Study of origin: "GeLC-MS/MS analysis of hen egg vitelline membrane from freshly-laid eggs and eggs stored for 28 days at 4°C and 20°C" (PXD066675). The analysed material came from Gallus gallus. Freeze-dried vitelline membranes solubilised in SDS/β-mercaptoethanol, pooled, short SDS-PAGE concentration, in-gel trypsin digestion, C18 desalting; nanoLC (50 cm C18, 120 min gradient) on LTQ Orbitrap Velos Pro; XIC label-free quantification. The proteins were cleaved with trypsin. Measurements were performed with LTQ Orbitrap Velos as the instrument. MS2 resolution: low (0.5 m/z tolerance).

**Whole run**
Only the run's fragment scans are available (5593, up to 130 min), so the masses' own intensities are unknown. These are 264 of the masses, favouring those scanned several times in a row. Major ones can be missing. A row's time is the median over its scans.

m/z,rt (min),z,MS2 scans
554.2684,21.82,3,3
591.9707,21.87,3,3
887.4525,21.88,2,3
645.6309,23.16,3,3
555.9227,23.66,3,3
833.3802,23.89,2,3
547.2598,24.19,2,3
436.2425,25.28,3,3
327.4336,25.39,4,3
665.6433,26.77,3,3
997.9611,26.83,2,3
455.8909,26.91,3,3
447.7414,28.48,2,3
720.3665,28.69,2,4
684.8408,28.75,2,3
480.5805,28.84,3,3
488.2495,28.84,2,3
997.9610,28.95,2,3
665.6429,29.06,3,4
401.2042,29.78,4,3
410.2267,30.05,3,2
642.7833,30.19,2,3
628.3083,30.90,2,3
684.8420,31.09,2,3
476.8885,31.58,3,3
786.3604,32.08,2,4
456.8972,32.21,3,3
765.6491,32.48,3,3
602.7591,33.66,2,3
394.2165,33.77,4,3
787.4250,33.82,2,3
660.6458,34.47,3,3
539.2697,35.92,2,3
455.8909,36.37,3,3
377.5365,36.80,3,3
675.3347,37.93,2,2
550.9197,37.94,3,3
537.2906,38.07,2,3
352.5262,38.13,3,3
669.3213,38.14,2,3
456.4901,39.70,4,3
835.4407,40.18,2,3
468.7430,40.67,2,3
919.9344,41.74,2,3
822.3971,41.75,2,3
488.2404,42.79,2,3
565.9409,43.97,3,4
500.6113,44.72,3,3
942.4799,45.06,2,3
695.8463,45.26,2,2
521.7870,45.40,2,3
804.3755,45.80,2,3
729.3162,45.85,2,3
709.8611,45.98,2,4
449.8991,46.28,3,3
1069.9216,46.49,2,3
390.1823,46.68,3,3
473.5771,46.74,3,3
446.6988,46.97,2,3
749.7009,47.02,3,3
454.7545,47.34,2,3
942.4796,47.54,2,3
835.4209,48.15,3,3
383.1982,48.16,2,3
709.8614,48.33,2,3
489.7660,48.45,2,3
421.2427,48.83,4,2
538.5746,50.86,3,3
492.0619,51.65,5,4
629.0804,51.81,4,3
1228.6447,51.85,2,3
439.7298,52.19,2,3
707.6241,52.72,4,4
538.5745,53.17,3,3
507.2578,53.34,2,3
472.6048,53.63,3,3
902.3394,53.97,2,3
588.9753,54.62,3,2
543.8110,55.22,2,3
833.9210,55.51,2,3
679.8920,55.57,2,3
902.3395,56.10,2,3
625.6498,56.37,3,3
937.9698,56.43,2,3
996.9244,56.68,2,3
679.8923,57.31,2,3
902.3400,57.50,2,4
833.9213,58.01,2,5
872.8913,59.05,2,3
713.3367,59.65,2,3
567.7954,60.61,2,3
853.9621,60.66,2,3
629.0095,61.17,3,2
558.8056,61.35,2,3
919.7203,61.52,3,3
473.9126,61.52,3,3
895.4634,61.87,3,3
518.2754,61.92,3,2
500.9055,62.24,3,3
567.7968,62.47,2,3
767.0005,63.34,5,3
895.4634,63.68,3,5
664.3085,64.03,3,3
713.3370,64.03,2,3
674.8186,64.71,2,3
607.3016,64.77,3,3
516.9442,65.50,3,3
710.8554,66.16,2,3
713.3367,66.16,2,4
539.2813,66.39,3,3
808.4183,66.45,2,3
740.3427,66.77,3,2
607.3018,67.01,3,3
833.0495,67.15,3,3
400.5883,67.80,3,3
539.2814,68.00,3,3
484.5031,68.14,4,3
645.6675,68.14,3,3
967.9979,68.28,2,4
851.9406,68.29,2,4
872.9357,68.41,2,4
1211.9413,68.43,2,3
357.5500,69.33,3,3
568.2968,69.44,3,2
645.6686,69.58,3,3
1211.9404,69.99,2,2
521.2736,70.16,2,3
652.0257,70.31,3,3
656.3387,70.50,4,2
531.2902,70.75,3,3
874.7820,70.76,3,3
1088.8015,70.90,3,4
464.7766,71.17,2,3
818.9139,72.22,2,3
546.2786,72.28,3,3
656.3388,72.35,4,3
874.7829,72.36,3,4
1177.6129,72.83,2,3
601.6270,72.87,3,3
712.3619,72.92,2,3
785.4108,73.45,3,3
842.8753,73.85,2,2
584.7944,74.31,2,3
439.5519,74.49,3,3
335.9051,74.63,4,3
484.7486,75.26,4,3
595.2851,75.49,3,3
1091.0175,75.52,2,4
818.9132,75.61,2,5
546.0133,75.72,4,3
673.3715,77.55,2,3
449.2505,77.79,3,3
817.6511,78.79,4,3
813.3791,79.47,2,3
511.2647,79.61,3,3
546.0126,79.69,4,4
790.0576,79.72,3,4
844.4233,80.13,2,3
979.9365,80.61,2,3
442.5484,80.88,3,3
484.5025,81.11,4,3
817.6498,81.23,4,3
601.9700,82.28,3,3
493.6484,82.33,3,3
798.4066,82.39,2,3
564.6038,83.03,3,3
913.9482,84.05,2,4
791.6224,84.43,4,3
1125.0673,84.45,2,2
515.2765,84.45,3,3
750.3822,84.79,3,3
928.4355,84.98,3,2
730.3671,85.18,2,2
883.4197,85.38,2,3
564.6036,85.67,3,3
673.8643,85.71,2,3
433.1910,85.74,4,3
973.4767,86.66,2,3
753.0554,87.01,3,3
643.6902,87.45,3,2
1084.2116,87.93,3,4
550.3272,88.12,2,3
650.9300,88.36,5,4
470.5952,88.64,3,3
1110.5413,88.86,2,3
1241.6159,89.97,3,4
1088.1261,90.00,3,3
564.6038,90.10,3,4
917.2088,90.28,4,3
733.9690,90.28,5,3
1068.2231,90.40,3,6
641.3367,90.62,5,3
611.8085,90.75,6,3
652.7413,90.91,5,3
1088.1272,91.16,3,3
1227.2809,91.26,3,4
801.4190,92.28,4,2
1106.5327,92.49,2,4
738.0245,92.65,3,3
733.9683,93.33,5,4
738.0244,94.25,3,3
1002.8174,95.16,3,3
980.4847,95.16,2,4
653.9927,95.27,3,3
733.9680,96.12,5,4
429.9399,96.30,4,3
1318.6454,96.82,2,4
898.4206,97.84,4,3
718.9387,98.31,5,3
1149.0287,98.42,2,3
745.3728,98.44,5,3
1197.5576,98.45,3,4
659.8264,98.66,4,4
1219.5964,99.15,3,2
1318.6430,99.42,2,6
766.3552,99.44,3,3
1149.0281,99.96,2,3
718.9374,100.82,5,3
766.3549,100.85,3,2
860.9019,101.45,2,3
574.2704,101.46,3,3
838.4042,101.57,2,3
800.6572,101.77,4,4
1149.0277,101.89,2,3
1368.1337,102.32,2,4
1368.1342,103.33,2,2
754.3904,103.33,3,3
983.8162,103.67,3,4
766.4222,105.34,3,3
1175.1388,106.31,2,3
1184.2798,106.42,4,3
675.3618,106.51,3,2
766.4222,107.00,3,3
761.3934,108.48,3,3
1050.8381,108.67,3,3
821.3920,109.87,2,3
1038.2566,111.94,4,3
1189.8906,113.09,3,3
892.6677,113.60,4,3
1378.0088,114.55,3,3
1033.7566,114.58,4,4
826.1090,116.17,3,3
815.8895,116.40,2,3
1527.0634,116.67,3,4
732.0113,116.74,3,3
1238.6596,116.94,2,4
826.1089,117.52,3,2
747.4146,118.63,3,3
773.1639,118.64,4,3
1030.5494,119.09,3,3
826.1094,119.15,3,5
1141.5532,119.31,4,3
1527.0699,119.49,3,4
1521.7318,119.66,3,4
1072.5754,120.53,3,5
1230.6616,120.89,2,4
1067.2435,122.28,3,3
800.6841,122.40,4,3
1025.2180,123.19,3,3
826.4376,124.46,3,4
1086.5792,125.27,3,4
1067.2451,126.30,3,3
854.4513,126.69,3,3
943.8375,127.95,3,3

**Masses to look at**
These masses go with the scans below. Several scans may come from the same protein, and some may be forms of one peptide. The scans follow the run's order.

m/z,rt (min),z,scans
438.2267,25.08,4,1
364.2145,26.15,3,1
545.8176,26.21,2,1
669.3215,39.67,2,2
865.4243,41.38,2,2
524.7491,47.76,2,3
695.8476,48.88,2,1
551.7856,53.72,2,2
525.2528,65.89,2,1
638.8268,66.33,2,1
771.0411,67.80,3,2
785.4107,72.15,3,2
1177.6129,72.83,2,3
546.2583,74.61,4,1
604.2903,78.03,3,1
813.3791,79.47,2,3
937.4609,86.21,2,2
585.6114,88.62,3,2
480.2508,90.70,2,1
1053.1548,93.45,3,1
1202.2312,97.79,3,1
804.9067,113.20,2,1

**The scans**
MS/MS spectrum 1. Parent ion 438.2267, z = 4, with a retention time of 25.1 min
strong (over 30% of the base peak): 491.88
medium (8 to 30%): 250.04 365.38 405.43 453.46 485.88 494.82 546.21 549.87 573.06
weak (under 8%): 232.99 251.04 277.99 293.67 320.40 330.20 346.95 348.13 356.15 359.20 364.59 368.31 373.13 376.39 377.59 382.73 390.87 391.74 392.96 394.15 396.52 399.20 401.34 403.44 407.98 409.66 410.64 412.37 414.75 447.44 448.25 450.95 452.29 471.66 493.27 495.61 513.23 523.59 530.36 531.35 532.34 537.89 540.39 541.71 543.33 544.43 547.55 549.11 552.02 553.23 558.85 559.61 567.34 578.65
Call: NYDRVNC[Carbamidomethyl]VGLFHKK (prob. 0.98)
Explained peaks: {"250.04": "a2", "277.99": "b2", "365.38": "y6^2+", "491.88": "y12^3+", "494.82": "y8^2+", "546.21": "y13^3+", "549.11": "b4"}

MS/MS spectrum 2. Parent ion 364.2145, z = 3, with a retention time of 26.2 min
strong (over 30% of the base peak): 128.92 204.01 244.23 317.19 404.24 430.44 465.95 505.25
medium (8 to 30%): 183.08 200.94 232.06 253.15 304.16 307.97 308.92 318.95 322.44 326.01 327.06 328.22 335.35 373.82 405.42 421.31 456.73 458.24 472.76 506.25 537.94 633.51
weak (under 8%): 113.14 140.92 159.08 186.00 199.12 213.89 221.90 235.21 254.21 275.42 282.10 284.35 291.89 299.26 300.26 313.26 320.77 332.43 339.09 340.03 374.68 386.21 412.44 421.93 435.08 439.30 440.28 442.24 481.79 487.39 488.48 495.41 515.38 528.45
Call: C[Carbamidomethyl]AIIKTSLGK (prob. 0.99)
Explained peaks: {"204.01": "y2 or a2", "232.06": "b2", "253.15": "y5^2+", "317.19": "y3 or a3", "327.06": "b3-H2O", "335.35": "b6-H2O^2+", "373.82": "y7^2+", "386.21": "y4-H2O", "404.24": "y4", "405.42": "y4 13C", "421.31": "y8-H2O^2+", "430.44": "y8^2+", "458.24": "b4", "465.95": "y9^2+", "472.76": "b9^2+", "505.25": "y5", "506.25": "y5 13C", "633.51": "y6"}

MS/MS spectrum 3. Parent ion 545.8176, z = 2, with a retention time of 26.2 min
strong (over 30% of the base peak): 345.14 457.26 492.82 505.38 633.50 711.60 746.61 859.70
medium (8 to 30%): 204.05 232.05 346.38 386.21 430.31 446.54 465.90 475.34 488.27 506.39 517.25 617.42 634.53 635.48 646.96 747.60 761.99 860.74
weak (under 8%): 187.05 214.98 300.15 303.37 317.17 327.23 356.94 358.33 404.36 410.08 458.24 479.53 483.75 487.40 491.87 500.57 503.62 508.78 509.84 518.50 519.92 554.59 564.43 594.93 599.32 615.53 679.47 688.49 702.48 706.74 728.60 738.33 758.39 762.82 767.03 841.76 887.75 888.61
The same neutral mass as scan 2, in a different charge state and at about the same time. Shared peaks include that scan's b2, y4, y5, y6 and y9^2+.
Call: C[Carbamidomethyl]AIIKTSLGK (prob. 0.99)
Explained peaks: {"204.05": "a2 or y2", "232.05": "b2", "327.23": "b3-H2O", "345.14": "b3", "386.21": "y4-H2O", "404.36": "y4", "430.31": "a4 or y8^2+", "465.90": "y9^2+", "487.40": "y5-H2O", "488.27": "y5-NH3", "505.38": "y5", "506.39": "y5 13C", "615.53": "y6-H2O", "633.50": "y6", "634.53": "y6 13C", "728.60": "y7-H2O", "746.61": "y7", "747.60": "y7 13C", "841.76": "y8-H2O", "859.70": "y8", "860.74": "y8 13C", "887.75": "b8", "888.61": "b8 13C"}

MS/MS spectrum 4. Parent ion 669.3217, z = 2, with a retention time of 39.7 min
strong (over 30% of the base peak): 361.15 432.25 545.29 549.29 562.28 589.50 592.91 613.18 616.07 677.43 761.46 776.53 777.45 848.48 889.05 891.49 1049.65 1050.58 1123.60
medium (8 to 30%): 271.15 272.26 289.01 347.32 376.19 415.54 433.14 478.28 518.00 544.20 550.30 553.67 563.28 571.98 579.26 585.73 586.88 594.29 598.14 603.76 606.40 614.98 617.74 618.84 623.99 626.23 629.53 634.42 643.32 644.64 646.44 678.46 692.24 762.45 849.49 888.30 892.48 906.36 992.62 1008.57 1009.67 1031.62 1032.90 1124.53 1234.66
Call: LTDC[Carbamidomethyl]SDTIASVR (prob. 0.99)
Explained peaks: {"361.15": "y3", "432.25": "y4", "433.14": "y4 13C", "545.29": "y5", "549.29": "a5", "562.28": "y10^2+", "646.44": "y6", "692.24": "b6", "761.46": "y7", "762.45": "y7 13C", "848.48": "y8", "849.49": "y8 13C", "906.36": "b8", "1008.57": "y9", "1009.67": "y9 13C", "1123.60": "y10", "1124.53": "y10 13C"}

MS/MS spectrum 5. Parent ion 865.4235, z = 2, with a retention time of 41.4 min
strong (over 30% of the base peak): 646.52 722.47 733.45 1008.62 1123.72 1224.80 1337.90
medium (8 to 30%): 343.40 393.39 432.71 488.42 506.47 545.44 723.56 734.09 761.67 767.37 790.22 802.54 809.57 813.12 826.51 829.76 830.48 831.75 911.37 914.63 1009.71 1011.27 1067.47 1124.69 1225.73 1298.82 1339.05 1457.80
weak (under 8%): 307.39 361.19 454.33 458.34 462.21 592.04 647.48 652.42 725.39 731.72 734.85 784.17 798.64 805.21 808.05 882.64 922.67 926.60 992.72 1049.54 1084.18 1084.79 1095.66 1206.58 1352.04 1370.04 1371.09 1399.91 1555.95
Against scan 4, the neutral mass is about 392.20 Da heavier. Shared peaks include scan 4's y5, y6, y7, y9 and y10. Shifted by that mass: that scan's b6 to 1084.79 (b9 here), b8 to 1298.82 (b11 here).
Call: YTKLTDC[Carbamidomethyl]SDTIASVR (prob. 0.99)
Explained peaks: {"343.40": "y3-H2O", "393.39": "b3", "488.42": "b4-H2O", "506.47": "b4", "545.44": "y5", "646.52": "y6", "647.48": "y6 13C", "722.47": "b6", "723.56": "b6 13C", "733.45": "y13^2+", "761.67": "y7", "784.17": "y14^2+", "882.64": "b7", "1008.62": "y9", "1009.71": "y9 13C", "1084.79": "b9", "1123.72": "y10", "1124.69": "y10 13C", "1224.80": "y11", "1225.73": "y11 13C", "1298.82": "b11", "1337.90": "y12", "1339.05": "y12 13C", "1555.95": "b14"}

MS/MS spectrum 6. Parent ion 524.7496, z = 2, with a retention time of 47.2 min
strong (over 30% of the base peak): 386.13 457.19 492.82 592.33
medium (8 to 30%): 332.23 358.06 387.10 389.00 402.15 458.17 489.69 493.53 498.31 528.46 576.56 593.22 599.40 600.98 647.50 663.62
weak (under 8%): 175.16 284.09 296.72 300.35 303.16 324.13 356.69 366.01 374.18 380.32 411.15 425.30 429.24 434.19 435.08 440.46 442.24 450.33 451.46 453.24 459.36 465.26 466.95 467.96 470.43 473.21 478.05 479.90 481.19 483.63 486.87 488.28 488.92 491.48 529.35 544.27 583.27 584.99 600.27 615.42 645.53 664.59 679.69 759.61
Call: no peptide assigned

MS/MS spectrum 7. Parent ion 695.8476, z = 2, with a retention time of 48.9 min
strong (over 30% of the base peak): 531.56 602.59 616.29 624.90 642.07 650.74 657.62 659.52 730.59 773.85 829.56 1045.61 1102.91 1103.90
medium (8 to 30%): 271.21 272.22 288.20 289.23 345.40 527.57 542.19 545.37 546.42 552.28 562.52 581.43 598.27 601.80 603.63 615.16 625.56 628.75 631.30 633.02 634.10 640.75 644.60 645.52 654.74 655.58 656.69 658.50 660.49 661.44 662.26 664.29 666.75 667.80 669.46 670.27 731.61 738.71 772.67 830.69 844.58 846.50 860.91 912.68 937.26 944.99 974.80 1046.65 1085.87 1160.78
Call: unassigned

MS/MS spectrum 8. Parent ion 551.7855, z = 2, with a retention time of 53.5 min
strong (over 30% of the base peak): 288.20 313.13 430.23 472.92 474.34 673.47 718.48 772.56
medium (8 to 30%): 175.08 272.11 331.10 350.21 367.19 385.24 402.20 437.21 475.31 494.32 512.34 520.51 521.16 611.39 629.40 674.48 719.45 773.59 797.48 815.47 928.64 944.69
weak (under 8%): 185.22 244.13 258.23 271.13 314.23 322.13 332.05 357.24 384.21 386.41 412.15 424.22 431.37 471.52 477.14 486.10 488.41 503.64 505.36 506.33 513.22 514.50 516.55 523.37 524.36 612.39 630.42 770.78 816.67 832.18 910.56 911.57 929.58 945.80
Call: GTD[Carbamidomethyl]VQAWIR (prob. 0.90)
Explained peaks: {"175.08": "y1", "288.20": "y2", "313.13": "b3-H2O", "331.10": "b3", "412.15": "b4-H2O", "430.23": "b4", "431.37": "b4 13C", "472.92": "y7^2+", "474.34": "y3", "475.31": "y3 13C", "523.37": "y8^2+", "611.39": "b6-H2O", "629.40": "b6", "630.42": "b6 13C", "673.47": "y5", "674.48": "y5 13C", "772.56": "y6", "773.59": "y6 13C", "797.48": "b7-H2O", "815.47": "b7", "816.67": "b7 13C", "910.56": "b8-H2O", "928.64": "b8", "929.58": "b8 13C", "944.69": "y7", "945.80": "y7 13C"}

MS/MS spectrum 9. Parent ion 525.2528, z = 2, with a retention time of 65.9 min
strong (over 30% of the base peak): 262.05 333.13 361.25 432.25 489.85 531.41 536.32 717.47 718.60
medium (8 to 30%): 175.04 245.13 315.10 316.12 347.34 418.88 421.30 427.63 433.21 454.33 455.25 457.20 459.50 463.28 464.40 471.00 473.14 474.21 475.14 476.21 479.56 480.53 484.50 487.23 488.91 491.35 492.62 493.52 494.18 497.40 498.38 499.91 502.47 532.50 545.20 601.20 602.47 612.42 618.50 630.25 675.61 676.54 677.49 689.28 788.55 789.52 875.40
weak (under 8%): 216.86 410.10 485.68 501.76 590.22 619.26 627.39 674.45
Call: no reliable match

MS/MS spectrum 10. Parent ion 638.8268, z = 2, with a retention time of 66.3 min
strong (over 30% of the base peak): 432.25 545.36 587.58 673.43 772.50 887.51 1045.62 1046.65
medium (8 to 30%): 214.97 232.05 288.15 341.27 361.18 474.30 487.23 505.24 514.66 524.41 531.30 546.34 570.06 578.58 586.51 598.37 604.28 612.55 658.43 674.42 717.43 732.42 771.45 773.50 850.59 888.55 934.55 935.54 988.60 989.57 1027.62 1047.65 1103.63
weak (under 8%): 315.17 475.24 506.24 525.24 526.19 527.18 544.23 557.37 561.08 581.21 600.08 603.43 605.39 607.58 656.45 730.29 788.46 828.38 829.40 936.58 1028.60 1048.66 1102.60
Compared with scan 8, this peptide measures about 174.08 Da heavier. The peaks in common include that scan's y2, y3, y5 and y6. Moved by the same mass: that scan's b3 to 505.24 (b5 here), b4 to 604.28 (b6 here), b8 to 1102.60 (b10 here).
Call: CKGTDVQAWIR (prob. 0.99)
Explained peaks: {"232.05": "b2", "288.15": "y2", "474.30": "y3", "475.24": "y3 13C", "487.23": "b5-H2O", "505.24": "b5", "506.24": "b5 13C", "545.36": "y4", "546.34": "y4 13C", "587.58": "y10^2+", "604.28": "b6", "605.39": "b6 13C", "656.45": "y5-NH3", "673.43": "y5", "674.42": "y5 13C", "732.42": "b7", "772.50": "y6", "773.50": "y6 13C", "887.51": "y7", "888.55": "y7 13C", "988.60": "y8", "1045.62": "y9", "1046.65": "y9 13C", "1102.60": "b10"}

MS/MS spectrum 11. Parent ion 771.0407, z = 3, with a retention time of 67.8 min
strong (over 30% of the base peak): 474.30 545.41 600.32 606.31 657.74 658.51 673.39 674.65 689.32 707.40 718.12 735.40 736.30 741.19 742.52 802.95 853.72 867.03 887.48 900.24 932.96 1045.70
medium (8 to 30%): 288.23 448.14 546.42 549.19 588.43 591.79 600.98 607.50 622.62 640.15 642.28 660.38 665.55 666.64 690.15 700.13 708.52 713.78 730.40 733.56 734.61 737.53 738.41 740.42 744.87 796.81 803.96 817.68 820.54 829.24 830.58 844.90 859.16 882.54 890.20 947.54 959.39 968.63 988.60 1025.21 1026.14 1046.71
Call: KYVYLYEAETSSGITGTADSR (prob. 0.99)
Explained peaks: {"448.14": "y4", "549.19": "y5", "606.31": "y6", "607.50": "y6 13C", "665.55": "b11-H2O^2+", "674.65": "b11^2+", "707.40": "y7", "708.52": "y7 13C", "718.12": "b12^2+", "741.19": "y15^2+", "802.95": "b14^2+", "820.54": "y8", "830.58": "b6", "853.72": "b15^2+"}

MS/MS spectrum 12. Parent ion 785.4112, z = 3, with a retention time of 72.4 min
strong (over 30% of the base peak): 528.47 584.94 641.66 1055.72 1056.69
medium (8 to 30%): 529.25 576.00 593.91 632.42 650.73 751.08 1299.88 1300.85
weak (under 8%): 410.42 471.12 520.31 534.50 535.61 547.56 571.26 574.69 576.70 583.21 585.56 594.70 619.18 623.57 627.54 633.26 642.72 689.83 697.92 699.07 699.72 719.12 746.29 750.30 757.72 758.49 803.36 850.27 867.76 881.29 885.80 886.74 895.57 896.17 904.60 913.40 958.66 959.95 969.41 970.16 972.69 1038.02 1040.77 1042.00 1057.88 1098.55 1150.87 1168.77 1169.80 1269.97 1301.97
Call: KGSPAEESVSLTLPPNTVEGSVR (prob. 0.99)
Explained peaks: {"528.47": "y10^2+", "547.56": "y5", "576.00": "y11-H2O^2+", "584.94": "y11^2+", "593.91": "b12^2+", "641.66": "b13-H2O^2+", "650.73": "b13^2+", "904.60": "b18^2+", "958.66": "y9", "969.41": "b19^2+", "1055.72": "y10", "1056.69": "y10 13C", "1168.77": "y11", "1169.80": "y11 13C", "1269.97": "y12", "1299.88": "b13", "1300.85": "b13 13C"}

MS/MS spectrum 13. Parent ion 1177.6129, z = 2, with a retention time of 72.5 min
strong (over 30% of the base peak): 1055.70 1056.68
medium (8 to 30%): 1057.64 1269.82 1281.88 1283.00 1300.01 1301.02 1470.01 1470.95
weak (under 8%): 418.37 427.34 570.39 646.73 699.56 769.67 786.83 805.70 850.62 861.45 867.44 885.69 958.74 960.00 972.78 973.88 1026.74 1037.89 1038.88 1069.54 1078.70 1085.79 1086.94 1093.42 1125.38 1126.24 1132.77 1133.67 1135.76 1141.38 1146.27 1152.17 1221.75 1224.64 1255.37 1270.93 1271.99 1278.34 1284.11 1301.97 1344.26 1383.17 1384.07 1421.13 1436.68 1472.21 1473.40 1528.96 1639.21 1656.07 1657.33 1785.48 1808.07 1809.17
The same neutral mass as scan 12, at another charge and at about the same time. The peaks in common include that scan's b13, y9, y10 and y12.
Call: KGSPAEESVSLTLPPNTVEGSVR (prob. 0.99)
Explained peaks: {"418.37": "y4", "570.39": "b6", "646.73": "y6", "699.56": "b7", "769.67": "b8-NH3", "861.45": "y8", "885.69": "b9", "958.74": "y9", "972.78": "b10", "1037.89": "y10-H2O", "1055.70": "y10", "1056.68": "y10 13C", "1085.79": "b11", "1086.94": "b11 13C", "1269.82": "y12", "1270.93": "y12 13C", "1281.88": "b13-H2O", "1283.00": "b13-H2O 13C", "1300.01": "b13", "1301.02": "b13 13C", "1470.01": "y14", "1470.95": "y14 13C", "1639.21": "y16-NH3", "1656.07": "y16", "1808.07": "b18", "1809.17": "b18 13C"}

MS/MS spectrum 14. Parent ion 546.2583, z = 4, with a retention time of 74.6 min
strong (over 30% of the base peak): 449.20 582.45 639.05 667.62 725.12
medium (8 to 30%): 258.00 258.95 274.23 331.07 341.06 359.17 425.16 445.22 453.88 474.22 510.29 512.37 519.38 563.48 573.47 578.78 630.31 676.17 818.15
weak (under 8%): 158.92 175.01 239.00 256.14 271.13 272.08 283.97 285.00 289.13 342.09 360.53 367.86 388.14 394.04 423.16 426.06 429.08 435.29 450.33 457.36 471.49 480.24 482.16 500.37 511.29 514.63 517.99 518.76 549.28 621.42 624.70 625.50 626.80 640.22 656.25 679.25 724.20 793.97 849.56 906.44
Call: HGLDNYRGYSLGN[Deamidated]WVC[Carbamidomethyl]AAK (prob. 0.95)
Explained peaks: {"271.13": "y3-H2O", "289.13": "y3", "423.16": "b4", "425.16": "y7^2+", "449.20": "y4", "450.33": "y4 13C", "453.88": "y8^2+", "510.29": "y9^2+", "519.38": "b5-H2O", "573.47": "b10-H2O^2+", "578.78": "b15^3+", "582.45": "b10^2+", "639.05": "b11^2+", "667.62": "b12^2+", "725.12": "b13^2+", "818.15": "b14^2+", "906.44": "y8"}

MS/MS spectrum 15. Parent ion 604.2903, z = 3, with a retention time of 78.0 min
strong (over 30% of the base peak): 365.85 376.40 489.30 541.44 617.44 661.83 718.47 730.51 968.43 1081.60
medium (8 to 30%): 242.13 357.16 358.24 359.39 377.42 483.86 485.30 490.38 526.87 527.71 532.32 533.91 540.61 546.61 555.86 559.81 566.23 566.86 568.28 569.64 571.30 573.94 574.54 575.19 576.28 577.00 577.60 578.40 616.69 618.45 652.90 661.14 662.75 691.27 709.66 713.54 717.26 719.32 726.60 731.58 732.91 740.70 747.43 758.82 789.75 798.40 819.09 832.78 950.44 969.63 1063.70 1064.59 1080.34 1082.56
Call: NTDGSTD[Carbamidomethyl]YGILQINSR (prob. 0.70)
Explained peaks: {"365.85": "y6^2+", "376.40": "y3", "377.42": "y3 13C", "489.30": "y4", "490.38": "y4 13C", "532.32": "y9^2+ or b10-H2O^2+", "541.44": "b10^2+", "576.28": "b6", "617.44": "y5", "652.90": "b12-H2O^2+", "661.83": "b12^2+", "718.47": "b13^2+", "730.51": "y6", "731.58": "y6 13C", "798.40": "y14^2+", "819.09": "b15^2+", "950.44": "b9-H2O", "968.43": "b9", "1063.70": "y9", "1081.60": "b10", "1082.56": "b10 13C"}

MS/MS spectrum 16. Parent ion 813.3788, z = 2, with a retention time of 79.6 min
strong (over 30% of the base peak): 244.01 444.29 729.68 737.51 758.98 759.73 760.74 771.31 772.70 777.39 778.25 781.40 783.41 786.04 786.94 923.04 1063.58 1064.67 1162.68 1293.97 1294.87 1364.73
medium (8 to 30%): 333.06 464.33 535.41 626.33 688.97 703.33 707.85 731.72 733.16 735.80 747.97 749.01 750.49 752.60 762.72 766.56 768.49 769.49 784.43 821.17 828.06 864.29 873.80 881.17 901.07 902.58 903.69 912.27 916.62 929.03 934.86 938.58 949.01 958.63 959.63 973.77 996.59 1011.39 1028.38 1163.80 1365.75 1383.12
Call: M[Oxidation]NAMVC[Carbamidomethyl]C[Carbamidomethyl]SLVSIPK (prob. 0.80); else MNAM[Oxidation]VC[Carbamidomethyl]C[Carbamidomethyl]SLVSIPK (prob. 0.15)
Explained peaks (first sequence): {"244.01": "y2 or b2-H2O", "333.06": "b3", "444.29": "y4", "464.33": "b4", "535.41": "a5", "903.69": "y8", "1063.58": "y9", "1064.67": "y9 13C", "1162.68": "y10", "1163.80": "y10 13C", "1293.97": "y11", "1294.87": "y11 13C", "1364.73": "y12", "1365.75": "y12 13C"}

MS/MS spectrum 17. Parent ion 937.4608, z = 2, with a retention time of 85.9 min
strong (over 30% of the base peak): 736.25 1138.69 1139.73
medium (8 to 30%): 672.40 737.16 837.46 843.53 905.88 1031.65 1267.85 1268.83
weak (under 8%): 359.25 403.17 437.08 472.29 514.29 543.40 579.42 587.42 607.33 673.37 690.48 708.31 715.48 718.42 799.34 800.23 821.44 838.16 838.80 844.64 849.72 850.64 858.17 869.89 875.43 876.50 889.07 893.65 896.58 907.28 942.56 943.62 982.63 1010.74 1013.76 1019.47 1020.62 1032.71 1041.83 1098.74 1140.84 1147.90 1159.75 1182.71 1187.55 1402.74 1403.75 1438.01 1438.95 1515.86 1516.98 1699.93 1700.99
Call: M[Oxidation]EC[Carbamidomethyl]GLEPVVQQDIAIR (prob. 0.99)
Explained peaks: {"359.25": "y3", "437.08": "b3", "472.29": "y4", "579.42": "a5", "587.42": "y5", "607.33": "b5", "708.31": "a6", "715.48": "y6", "718.42": "b6-H2O", "736.25": "b6", "737.16": "b6 13C", "843.53": "y7", "844.64": "y7 13C", "942.56": "y8", "1031.65": "b9", "1032.71": "b9 13C", "1041.83": "y9", "1138.69": "y10", "1139.73": "y10 13C", "1159.75": "b10", "1267.85": "y11", "1402.74": "b12", "1403.75": "b12 13C", "1438.01": "y13", "1438.95": "y13 13C", "1515.86": "b13", "1516.98": "b13 13C", "1699.93": "b15", "1700.99": "b15 13C"}

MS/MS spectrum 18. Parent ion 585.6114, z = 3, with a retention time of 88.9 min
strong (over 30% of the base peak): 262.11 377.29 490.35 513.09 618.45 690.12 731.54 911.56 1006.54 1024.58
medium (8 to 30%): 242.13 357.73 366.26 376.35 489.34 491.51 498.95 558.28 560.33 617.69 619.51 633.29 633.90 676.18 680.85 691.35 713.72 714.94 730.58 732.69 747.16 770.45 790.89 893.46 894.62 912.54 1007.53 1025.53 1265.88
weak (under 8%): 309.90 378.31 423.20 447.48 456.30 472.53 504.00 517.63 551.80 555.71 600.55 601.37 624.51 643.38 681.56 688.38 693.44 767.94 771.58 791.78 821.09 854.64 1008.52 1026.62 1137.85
Call: NTDGSTDYGILQIN[Deamidated]SR (prob. 0.95)
Explained peaks: {"262.11": "y2", "309.90": "y5^2+", "366.26": "y6^2+", "377.29": "y3", "378.31": "y3 13C", "456.30": "b9^2+", "490.35": "y4", "491.51": "y4 13C", "504.00": "b10-H2O^2+", "513.09": "b10^2+", "558.28": "b6-H2O", "560.33": "b11-H2O^2+", "618.45": "y5", "619.51": "y5 13C", "624.51": "b12-H2O^2+", "633.29": "b12^2+", "680.85": "b13-H2O^2+", "690.12": "b13^2+", "731.54": "y6", "732.69": "y6 13C", "770.45": "y14^2+", "790.89": "b15^2+", "821.09": "y15^2+", "893.46": "b9-H2O", "894.62": "b9-H2O 13C", "911.56": "b9", "912.54": "b9 13C", "1006.54": "b10-H2O", "1007.53": "b10-H2O 13C", "1024.58": "b10", "1025.53": "b10 13C"}

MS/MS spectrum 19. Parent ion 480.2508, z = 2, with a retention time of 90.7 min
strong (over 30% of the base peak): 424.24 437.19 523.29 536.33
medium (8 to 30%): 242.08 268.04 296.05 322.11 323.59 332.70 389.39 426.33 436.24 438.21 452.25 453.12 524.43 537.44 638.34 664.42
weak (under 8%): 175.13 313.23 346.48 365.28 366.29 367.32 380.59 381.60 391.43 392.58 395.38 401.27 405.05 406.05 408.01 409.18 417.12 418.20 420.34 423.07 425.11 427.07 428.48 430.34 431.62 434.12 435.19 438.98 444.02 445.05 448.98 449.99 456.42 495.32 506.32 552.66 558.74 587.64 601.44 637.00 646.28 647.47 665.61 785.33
Call: [Gln->pyro-Glu]-QAIQVDFR (prob. 0.99)
Explained peaks: {"175.13": "y1", "268.04": "a3", "296.05": "b3", "322.11": "y2", "332.70": "y5^2+", "389.39": "y6^2+", "424.24": "b4", "425.11": "b4 13C", "437.19": "y3", "438.21": "y3 13C", "495.32": "a5", "506.32": "b5-NH3", "523.29": "b5", "524.43": "b5 13C", "536.33": "y4", "537.44": "y4 13C", "638.34": "b6", "664.42": "y5", "665.61": "y5 13C", "785.33": "b7"}

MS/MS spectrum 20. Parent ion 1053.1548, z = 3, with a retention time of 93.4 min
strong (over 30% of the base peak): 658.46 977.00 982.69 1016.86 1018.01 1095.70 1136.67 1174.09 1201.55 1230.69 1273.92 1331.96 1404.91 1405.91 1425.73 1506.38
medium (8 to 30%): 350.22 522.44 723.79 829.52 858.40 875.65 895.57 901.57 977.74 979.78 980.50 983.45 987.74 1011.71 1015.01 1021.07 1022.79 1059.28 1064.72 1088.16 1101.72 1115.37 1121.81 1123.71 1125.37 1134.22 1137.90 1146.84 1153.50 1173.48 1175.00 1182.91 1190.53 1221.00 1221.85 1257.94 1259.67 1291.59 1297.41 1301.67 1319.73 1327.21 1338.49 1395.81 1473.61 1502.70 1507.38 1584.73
Call: VLHFDSITGAGSTTDSQC[Carbamidomethyl]GSSEYVHNLFK (prob. 0.90)
Explained peaks: {"350.22": "b3", "658.46": "y5", "895.57": "b8-H2O", "982.69": "y27^3+", "1011.71": "b20^2+", "1059.28": "y19^2+", "1136.67": "y9", "1173.48": "y22^2+", "1273.92": "y24^2+", "1395.81": "y26-H2O^2+", "1404.91": "y26^2+", "1473.61": "y27^2+", "1502.70": "b15", "1506.38": "b28^2+"}

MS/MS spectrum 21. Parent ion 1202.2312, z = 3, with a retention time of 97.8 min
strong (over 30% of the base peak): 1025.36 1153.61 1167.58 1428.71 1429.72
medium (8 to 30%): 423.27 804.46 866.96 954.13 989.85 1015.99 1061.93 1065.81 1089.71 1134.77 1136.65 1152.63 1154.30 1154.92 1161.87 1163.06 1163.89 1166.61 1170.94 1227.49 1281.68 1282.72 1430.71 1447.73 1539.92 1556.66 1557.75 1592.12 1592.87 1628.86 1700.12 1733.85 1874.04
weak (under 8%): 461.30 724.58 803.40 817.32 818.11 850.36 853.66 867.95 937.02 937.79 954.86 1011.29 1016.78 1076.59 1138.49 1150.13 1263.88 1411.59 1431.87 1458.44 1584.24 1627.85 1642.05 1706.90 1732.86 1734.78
Call: HGLDNYRGYSLGNWVC[Propionamide]AAKFESNFNTQATNR (prob. 0.90)
Explained peaks: {"423.27": "b4", "461.30": "y4", "724.58": "b13^2+", "804.46": "y7", "866.96": "b15^2+", "937.02": "y16^2+", "954.13": "b16^2+", "989.85": "b17^2+", "1015.99": "b18-H2O^2+", "1025.36": "b18^2+", "1061.93": "y27^3+", "1076.59": "b9", "1136.65": "y19^2+", "1152.63": "y10", "1153.61": "b20-H2O^2+", "1227.49": "b21^2+", "1281.68": "y11", "1282.72": "y11 13C", "1411.59": "y12-NH3", "1428.71": "y12", "1429.72": "y12 13C", "1447.73": "b13", "1458.44": "b25^2+", "1556.66": "y13", "1557.75": "y13 13C", "1592.12": "y27^2+", "1627.85": "y14", "1628.86": "y14 13C", "1706.90": "b30-H2O^2+", "1732.86": "b15"}

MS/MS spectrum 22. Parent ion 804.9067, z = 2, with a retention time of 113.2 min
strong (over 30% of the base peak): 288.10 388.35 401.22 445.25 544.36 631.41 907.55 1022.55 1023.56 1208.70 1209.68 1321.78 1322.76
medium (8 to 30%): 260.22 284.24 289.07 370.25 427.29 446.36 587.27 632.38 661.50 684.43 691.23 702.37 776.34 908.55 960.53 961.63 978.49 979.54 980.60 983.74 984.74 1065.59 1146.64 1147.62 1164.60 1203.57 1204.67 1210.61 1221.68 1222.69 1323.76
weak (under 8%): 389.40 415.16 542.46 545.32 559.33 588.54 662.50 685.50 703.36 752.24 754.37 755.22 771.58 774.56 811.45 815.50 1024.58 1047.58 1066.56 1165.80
Call: TWLWDLYSVGPSGK (prob. 0.99)
Explained peaks: {"260.22": "a2", "288.10": "b2", "370.25": "y4-H2O", "388.35": "y4", "389.40": "y4 13C", "401.22": "b3", "427.29": "y5-H2O", "445.25": "y5", "446.36": "y5 13C", "544.36": "y6", "545.32": "y6 13C", "559.33": "a4", "587.27": "b4", "631.41": "y7", "632.38": "y7 13C", "661.50": "y12^2+", "684.43": "b5-H2O", "702.37": "b5", "703.36": "b5 13C", "754.37": "y13^2+", "776.34": "y8-H2O", "815.50": "b6", "907.55": "y9", "908.55": "y9 13C", "960.53": "b7-H2O", "961.63": "b7-H2O 13C", "978.49": "b7", "979.54": "b7 13C", "1022.55": "y10", "1023.56": "y10 13C", "1047.58": "b8-H2O", "1065.59": "b8", "1066.56": "b8 13C", "1146.64": "b9-H2O", "1147.62": "b9-H2O 13C", "1164.60": "b9", "1165.80": "b9 13C", "1203.57": "b10-H2O", "1204.67": "b10-H2O 13C", "1208.70": "y11", "1209.68": "y11 13C", "1221.68": "b10", "1222.69": "b10 13C", "1321.78": "y12", "1322.76": "y12 13C"}

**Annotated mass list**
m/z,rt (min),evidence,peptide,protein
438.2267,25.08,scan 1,NYDRVNC[Carbamidomethyl]VGLFHKK,Chicken beta-microseminoprotein-like 3 (A0A8M0FGD4)
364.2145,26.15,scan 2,C[Carbamidomethyl]AIIKTSLGK,HEP21
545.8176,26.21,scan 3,C[Carbamidomethyl]AIIKTSLGK,HEP21
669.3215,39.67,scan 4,LTDC[Carbamidomethyl]SDTIASVR,OLFML3
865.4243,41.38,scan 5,YTKLTDC[Carbamidomethyl]SDTIASVR,OLFML3
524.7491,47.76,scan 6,unknown,-
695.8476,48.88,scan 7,unknown,-
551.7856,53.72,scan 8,GTD[Carbamidomethyl]VQAWIR,LYZ
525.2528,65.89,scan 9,unknown,-
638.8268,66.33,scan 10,CKGTDVQAWIR,LYZ
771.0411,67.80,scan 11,KYVYLYEAETSSGITGTADSR,APOB
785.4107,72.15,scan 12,KGSPAEESVSLTLPPNTVEGSVR,A2ML1
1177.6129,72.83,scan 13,KGSPAEESVSLTLPPNTVEGSVR,A2ML1
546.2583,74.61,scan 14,HGLDNYRGYSLGN[Deamidated]WVC[Carbamidomethyl]AAK,LYZ
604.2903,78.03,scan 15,NTDGSTD[Carbamidomethyl]YGILQINSR (uncertain),"LYZ, if the peptide is right"
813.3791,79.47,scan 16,M[Oxidation]NAMVC[Carbamidomethyl]C[Carbamidomethyl]SLVSIPK (site uncertain),Chicken beta-microseminoprotein-like 3 (A0A8M0FGD4)
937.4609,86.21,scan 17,M[Oxidation]EC[Carbamidomethyl]GLEPVVQQDIAIR,Ig mu chain C region (P01875)
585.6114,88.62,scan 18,NTDGSTDYGILQIN[Deamidated]SR,LYZ
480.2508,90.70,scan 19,[Gln->pyro-Glu]-QAIQVDFR,A2ML1
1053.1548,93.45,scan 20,VLHFDSITGAGSTTDSQC[Carbamidomethyl]GSSEYVHNLFK,SERPINB14B
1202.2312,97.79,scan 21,HGLDNYRGYSLGNWVC[Propionamide]AAKFESNFNTQATNR,LYZ
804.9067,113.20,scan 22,TWLWDLYSVGPSGK,A2ML1

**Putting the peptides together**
- Scans 1 and 16: 2 peptides of Chicken beta-microseminoprotein-like 3 (A0A8M0FGD4). These scans cover residues 37-64 of its 87 residues.
- Scans 4 and 5: 2 peptides of Olfactomedin-like protein 3 (OLFML3, Q25C36). These scans cover residues 127-141 of its 392 residues.
- Scans 8, 10, 14, 18 and 21: 5 peptides of Lysozyme C (LYZ, P00698). These scans cover residues 33-79 and 133-143 of its 147 residues. Scan 15 may belong here too.
- Scans 12, 13, 19 and 22: 3 peptides of Alpha-2-macroglobulin like 1 (A2ML1, A0A8V0ZQ48). These scans cover residues 45-52, 311-324 and 496-518 of its 1028 residues.